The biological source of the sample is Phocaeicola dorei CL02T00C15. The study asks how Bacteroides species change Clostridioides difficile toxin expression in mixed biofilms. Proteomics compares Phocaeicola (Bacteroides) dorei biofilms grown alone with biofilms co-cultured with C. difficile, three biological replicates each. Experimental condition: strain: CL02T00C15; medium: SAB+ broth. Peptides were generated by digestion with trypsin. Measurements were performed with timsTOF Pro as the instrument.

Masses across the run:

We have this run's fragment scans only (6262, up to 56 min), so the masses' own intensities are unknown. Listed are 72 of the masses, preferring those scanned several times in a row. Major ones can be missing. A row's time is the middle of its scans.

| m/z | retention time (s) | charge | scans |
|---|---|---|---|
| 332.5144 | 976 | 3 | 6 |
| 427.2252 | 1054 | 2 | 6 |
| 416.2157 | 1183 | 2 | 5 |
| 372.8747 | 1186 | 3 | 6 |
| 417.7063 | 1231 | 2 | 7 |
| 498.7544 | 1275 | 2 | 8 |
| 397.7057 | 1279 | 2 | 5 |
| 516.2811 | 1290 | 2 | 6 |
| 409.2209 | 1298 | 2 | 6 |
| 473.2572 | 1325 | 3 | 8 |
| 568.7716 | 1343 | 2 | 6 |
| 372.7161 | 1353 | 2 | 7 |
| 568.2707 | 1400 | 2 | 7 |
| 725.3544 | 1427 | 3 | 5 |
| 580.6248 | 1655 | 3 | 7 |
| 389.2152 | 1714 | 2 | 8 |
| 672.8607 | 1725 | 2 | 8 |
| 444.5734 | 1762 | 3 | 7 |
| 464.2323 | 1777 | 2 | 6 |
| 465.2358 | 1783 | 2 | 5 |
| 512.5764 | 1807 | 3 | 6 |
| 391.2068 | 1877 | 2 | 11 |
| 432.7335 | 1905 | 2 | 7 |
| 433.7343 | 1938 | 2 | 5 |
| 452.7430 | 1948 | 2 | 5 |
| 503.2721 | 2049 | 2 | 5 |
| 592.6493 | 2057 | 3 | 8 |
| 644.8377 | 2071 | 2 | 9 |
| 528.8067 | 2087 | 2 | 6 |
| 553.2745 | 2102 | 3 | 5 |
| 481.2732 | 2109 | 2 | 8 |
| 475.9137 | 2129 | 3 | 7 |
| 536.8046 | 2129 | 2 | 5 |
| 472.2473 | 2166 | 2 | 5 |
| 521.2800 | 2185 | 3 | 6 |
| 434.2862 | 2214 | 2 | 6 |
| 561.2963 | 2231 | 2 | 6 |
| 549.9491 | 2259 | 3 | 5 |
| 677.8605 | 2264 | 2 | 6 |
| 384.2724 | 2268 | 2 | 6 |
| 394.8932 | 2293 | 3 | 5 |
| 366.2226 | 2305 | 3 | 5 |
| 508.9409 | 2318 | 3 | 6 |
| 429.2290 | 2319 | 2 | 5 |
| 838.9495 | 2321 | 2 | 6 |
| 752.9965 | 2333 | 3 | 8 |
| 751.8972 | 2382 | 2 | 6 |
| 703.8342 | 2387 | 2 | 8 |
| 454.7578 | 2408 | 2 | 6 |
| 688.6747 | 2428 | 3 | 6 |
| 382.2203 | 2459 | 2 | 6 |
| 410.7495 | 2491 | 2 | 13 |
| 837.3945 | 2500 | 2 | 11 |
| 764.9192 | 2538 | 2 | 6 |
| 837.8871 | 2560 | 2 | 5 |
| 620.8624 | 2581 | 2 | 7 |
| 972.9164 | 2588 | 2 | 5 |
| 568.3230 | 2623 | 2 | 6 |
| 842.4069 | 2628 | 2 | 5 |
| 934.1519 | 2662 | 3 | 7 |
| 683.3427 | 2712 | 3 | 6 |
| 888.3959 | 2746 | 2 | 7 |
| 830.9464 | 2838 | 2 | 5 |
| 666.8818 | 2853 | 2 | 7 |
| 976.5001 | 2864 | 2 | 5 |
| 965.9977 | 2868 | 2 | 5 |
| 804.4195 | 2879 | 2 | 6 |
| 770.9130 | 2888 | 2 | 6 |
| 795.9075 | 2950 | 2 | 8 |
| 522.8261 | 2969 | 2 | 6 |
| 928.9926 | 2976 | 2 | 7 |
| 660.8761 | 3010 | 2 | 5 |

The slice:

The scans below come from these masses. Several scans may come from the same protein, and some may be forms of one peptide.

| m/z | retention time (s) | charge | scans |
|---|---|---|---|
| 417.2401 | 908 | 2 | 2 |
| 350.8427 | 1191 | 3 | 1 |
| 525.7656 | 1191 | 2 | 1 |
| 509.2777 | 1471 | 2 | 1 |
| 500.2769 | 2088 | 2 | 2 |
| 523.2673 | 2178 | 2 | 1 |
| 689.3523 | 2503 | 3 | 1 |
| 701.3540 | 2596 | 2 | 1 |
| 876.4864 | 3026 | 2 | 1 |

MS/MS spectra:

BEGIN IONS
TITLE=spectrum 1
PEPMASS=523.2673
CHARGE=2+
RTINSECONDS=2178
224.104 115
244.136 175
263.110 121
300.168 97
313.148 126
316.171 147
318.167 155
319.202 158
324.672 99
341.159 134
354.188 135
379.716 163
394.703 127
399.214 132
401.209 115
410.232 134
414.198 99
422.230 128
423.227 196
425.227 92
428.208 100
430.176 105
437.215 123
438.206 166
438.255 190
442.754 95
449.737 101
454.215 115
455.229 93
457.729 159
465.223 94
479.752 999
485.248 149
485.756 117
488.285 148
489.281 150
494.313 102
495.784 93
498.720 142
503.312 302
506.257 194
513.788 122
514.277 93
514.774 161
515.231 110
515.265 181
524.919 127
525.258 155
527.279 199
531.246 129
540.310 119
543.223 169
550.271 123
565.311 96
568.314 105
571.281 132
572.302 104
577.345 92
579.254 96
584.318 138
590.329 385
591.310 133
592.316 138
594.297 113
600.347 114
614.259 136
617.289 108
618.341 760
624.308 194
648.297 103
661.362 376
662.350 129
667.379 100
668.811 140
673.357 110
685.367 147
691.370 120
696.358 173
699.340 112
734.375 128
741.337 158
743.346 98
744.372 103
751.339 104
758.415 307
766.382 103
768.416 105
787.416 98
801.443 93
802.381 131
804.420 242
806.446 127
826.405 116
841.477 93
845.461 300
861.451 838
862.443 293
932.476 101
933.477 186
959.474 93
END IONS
Fragment annotation: 479.752: y9²⁺; 861.451: y8; 618.341: y6; 503.312: y5; 804.420: y7; 543.223: b5; 319.202: y3; 614.259: b6; 341.159: int PGW; 422.230: y8-H2O²⁺; 224.104: b3-H2O; 430.176: int GWDA
Hits:
1. SPGWDAITAK: firm, 99%
From: DUF4292 domain-containing protein (FSA04_17810, A0A5C6KYY8)

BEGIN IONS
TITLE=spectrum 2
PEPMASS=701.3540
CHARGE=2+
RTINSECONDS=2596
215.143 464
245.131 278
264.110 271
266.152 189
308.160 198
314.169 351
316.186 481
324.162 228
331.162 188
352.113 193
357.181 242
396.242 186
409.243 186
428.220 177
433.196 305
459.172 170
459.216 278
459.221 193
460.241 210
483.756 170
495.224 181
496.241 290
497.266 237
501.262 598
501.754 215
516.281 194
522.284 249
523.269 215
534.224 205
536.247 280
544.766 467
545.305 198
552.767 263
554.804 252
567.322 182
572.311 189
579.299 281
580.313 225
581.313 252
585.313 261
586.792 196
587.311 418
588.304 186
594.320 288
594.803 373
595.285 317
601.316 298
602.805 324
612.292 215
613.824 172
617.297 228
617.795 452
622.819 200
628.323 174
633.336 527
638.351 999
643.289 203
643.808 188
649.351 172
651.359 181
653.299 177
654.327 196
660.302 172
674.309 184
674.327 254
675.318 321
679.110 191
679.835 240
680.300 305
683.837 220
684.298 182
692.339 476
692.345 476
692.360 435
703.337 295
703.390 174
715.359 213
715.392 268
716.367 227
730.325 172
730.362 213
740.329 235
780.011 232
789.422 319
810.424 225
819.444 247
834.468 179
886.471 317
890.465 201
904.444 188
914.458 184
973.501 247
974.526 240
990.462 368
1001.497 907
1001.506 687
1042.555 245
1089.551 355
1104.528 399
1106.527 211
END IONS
Fragment annotation: 1001.506: y9; 501.262: y9²⁺; 633.336: y5; 692.345: precursor-H2O²⁺; 544.766: y10²⁺; 314.169: b3; 789.422: y7; 601.316: y11²⁺; 715.392: y6-NH3; 904.444: y8
Hits:
1. AEISPDGVLVMDR: firm, 99%
From: DUF4292 domain-containing protein (FSA04_17810, A0A5C6KYY8)

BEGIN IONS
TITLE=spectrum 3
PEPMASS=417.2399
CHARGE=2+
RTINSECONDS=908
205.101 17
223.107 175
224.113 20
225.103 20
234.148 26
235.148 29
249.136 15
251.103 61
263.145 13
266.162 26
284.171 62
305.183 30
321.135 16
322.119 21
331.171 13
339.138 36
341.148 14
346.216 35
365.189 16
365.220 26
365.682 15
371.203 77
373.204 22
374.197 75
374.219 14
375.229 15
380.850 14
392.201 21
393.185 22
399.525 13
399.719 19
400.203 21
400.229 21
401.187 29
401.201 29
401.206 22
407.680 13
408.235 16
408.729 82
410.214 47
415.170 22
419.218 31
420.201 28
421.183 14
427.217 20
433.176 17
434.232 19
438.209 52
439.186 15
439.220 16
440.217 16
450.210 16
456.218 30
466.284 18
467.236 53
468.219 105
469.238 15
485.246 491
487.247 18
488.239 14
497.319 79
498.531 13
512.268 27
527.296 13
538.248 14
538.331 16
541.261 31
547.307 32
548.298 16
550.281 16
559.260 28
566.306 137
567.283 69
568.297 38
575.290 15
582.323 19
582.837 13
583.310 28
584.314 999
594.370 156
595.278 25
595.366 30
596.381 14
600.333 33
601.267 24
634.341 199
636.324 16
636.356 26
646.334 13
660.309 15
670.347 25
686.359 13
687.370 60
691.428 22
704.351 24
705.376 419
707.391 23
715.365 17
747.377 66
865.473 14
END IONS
Fragment annotation: 705.376: y7; 634.341: y6; 408.729: precursor-NH3²⁺; 687.370: b7; 600.333: b6; 547.307: y5; 305.183: y3; 583.310: b6-NH3; 512.268: b5-NH3; 234.148: y2; 670.347: b7-NH3; 434.232: y4; 582.323: b6-H2O; 408.235: precursor-H2O²⁺
Hits:
1. KASLEASK: firm, 99%
From: Histone H1 (CE91St7_31590, A0A076J7J6)

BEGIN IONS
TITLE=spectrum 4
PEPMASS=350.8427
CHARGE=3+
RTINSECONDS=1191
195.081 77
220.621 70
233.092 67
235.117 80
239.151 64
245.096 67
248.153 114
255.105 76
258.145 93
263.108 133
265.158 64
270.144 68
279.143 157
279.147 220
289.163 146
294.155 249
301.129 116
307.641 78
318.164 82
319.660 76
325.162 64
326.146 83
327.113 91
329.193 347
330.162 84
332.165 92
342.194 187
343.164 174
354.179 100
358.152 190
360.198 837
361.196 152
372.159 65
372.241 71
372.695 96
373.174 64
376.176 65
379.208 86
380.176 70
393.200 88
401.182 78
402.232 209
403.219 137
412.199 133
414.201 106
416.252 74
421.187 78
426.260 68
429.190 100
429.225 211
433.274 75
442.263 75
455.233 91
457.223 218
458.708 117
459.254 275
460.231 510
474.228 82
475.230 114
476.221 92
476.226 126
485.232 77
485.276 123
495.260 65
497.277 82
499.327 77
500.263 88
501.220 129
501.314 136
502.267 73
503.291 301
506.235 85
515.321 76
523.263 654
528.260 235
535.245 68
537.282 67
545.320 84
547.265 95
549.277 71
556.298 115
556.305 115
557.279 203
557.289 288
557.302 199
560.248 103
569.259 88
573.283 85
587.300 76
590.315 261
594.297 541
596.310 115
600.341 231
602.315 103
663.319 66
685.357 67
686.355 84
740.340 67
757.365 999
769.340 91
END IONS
Fragment annotation: 757.365: y6; 360.198: y3; 523.263: y4; 594.297: y5; 294.155: b3; 528.260: b5; 457.223: b4; 429.225: a4; 358.152: int GHY; 289.163: y2; 476.226: y8²⁺; 429.190: int GHYA; 500.263: a5; 506.235: y4-NH3; 740.340: y6-NH3
Hits:
1. VGHYAYANR: firm, 99%
From: D-2-hydroxyacid dehydrogenase (KSU80_19600, A0AB35CCR5)

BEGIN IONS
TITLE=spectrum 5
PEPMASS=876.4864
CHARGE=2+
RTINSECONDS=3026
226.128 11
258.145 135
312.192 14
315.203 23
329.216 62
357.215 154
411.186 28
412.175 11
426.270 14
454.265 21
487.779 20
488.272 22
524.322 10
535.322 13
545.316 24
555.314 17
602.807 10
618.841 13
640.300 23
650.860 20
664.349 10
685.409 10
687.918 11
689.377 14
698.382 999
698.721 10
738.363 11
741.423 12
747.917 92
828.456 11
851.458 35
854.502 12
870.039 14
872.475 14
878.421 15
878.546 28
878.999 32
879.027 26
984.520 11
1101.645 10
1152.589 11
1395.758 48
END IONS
Fragment annotation: 698.382: y13²⁺; 357.215: b4; 258.145: b3; 747.917: y14²⁺; 1395.758: y13; 411.186: int PPTD; 545.316: y5; 315.203: y3; 454.265: b5; 689.377: y13-H2O²⁺; 426.270: a5
Hits:
1. TGVVPPTDIDVIMVAPK: good, 90%
From: Ketol-acid reductoisomerase (ilvC, A0A076ILH9)

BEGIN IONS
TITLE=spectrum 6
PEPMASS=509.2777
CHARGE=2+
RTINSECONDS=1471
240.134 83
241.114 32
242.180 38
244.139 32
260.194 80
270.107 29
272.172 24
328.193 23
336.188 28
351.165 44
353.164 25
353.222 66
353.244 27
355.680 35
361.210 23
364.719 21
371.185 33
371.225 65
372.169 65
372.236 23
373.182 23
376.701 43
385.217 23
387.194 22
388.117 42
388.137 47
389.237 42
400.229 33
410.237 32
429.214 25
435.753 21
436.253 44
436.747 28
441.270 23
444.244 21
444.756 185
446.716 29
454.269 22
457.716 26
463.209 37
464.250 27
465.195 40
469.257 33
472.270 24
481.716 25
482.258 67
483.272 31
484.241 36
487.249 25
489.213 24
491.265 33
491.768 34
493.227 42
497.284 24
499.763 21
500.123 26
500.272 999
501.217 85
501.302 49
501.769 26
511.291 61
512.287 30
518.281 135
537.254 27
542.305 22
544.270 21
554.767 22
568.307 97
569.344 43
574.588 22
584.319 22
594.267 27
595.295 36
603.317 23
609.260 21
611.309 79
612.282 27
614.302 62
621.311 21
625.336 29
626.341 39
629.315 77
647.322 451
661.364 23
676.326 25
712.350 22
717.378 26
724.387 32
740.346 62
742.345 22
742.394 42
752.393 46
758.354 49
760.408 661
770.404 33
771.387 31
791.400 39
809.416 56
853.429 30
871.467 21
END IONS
Fragment annotation: 500.272: b4; 760.408: y6; 647.322: y5; 444.756: y7²⁺; 518.281: y4; 501.217: int LEEE; 240.134: b2-H2O; 260.194: y2; 611.309: b5-H2O; 629.315: b5; 482.258: b4-H2O; 353.222: b3-H2O; 371.225: b3; 740.346: b6-H2O; 758.354: b6; 388.137: int EEE; 742.394: y6-H2O; 389.237: y3; 241.114: b2-NH3; 853.429: b7-H2O; 612.282: b5-NH3; 435.753: y7-H2O²⁺; 871.467: y7-NH3
Hits:
1. EKLEEELK: firm, 99%
From: Ketol-acid reductoisomerase (ilvC, A0A076ILH9)

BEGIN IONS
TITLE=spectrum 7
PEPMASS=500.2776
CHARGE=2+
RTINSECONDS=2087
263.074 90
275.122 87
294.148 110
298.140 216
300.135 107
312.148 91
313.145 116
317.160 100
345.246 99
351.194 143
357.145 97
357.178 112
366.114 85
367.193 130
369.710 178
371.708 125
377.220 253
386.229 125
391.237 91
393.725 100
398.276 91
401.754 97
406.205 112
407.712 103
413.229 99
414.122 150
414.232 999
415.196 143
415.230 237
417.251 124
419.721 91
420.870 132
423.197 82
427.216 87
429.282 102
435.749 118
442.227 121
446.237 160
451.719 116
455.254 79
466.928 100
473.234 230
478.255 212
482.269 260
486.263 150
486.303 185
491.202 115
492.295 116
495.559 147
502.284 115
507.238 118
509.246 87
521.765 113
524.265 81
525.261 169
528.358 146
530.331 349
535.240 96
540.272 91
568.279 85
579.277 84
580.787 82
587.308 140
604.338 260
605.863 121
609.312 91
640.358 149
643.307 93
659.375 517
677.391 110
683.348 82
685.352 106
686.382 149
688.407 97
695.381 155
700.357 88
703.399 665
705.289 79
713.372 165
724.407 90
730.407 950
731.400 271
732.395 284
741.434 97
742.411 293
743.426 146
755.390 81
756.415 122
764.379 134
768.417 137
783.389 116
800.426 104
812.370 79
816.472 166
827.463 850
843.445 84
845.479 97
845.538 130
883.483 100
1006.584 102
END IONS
Fragment annotation: 414.232: y7²⁺; 730.407: y6; 827.463: y7; 659.375: y5; 530.331: y4; 298.140: int PAE; 713.372: y6-NH3; 417.251: y3
Hits:
1. TAPAELLER: firm, 99%
From: D-2-hydroxyacid dehydrogenase (KSU80_19600, A0AB35CCR5)

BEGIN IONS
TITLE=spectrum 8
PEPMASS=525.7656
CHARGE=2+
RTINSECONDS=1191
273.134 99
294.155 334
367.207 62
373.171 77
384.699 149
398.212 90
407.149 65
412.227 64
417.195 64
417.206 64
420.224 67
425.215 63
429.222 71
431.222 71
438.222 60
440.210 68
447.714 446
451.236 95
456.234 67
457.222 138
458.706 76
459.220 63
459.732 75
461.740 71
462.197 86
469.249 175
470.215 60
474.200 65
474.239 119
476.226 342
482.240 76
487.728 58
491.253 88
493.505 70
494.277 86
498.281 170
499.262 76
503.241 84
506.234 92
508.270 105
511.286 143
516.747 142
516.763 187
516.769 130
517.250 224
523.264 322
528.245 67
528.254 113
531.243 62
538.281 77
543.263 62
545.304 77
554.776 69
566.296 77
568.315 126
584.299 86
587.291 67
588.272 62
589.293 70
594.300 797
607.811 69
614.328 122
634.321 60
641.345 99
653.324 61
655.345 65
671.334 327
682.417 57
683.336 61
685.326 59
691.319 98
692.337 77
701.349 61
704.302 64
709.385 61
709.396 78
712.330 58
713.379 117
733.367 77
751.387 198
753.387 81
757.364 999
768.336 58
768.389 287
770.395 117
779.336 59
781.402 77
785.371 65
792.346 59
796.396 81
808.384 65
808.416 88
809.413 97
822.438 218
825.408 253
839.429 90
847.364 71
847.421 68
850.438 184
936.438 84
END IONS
The same neutral mass as scan 4, in a different charge state and at about the same time. Shared peaks include scan 4's b3, b4, b5, y4, y5, y6 and y8²⁺.
Fragment annotation: 757.364: y6; 594.300: y5; 447.714: y7²⁺; 476.226: y8²⁺; 294.155: b3; 523.264: y4; 517.250: precursor-NH3²⁺; 516.747: precursor-H2O²⁺; 457.222: b4; 528.254: b5; 691.319: b6; 506.234: y4-NH3; 429.222: a4
Hits:
1. VGHYAYANR: good, 90%
From: D-2-hydroxyacid dehydrogenase (KSU80_19600, A0AB35CCR5)

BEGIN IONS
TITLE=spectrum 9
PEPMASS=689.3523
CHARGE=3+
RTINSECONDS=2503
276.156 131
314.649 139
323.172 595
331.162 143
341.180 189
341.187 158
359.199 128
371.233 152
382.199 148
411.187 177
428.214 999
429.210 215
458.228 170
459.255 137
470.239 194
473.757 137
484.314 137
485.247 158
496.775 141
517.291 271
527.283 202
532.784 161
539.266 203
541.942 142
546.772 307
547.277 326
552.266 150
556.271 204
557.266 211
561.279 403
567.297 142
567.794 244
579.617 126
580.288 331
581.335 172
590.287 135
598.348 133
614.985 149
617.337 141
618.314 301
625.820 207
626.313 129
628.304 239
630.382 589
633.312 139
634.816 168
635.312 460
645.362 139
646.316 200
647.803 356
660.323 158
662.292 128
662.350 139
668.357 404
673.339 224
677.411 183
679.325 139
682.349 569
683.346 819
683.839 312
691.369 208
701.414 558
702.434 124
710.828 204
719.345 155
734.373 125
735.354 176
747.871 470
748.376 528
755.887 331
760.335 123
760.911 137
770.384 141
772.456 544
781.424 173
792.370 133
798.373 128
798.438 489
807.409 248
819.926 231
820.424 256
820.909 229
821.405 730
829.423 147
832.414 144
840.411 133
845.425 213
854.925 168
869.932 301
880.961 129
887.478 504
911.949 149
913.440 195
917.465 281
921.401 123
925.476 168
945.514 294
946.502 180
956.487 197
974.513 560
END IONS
Fragment annotation: 428.214: int LNEA; 683.346: precursor-H2O³⁺; 630.382: y5; 974.513: y9; 701.414: y6; 772.456: y7; 887.478: y8; 798.438: b7; 561.279: y10²⁺; 647.803: b11²⁺; 547.277: b9²⁺ 13C; 546.772: b9²⁺; 945.514: b8; 517.291: y4; 625.820: y11-H2O²⁺; 956.487: y9-H2O; 781.424: b7-NH3; 581.335: b5-NH3; 634.816: y11²⁺; 371.233: b3; 552.266: y10-H2O²⁺; 484.314: b4; 590.287: b10²⁺; 598.348: b5; 276.156: y2
Hits:
1. IKELNEAFM[Oxidation]SDAALQIEK: firm, 99%
From: Histone H1 (CE91St7_31590, A0A076J7J6)

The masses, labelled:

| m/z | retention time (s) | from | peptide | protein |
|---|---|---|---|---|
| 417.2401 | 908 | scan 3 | KASLEASK | Histone H1 (A0A076J7J6) |
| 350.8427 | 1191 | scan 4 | VGHYAYANR | D-2-hydroxyacid dehydrogenase (A0AB35CCR5) |
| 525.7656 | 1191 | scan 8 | VGHYAYANR | D-2-hydroxyacid dehydrogenase (A0AB35CCR5) |
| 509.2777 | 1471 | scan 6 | EKLEEELK | ilvC |
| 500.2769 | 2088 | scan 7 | TAPAELLER | D-2-hydroxyacid dehydrogenase (A0AB35CCR5) |
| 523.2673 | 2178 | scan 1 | SPGWDAITAK | DUF4292 domain-containing protein (A0A5C6KYY8) |
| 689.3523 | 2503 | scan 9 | IKELNEAFM[Oxidation]SDAALQIEK | Histone H1 (A0A076J7J6) |
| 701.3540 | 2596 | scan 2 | AEISPDGVLVMDR | DUF4292 domain-containing protein (A0A5C6KYY8) |
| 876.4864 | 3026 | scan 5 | TGVVPPTDIDVIMVAPK | ilvC |

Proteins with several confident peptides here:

- Scans 1 and 2: 2 peptides of DUF4292 domain-containing protein (FSA04_17810, A0A5C6KYY8). These scans cover residues 49-58 and 100-112 of its 277 residues.
- Scans 3 and 9: 2 peptides of Histone H1 (CE91St7_31590, A0A076J7J6). These scans cover residues 8-25 and 50-57 of its 57 residues.
- Scans 4, 7 and 8: 2 peptides of D-2-hydroxyacid dehydrogenase (KSU80_19600, A0AB35CCR5). These scans cover residues 33-41 and 117-125 of its 318 residues.
- Scans 5 and 6: 2 peptides of Ketol-acid reductoisomerase (ilvC, A0A076ILH9). These scans cover residues 133-149 and 318-325 of its 347 residues.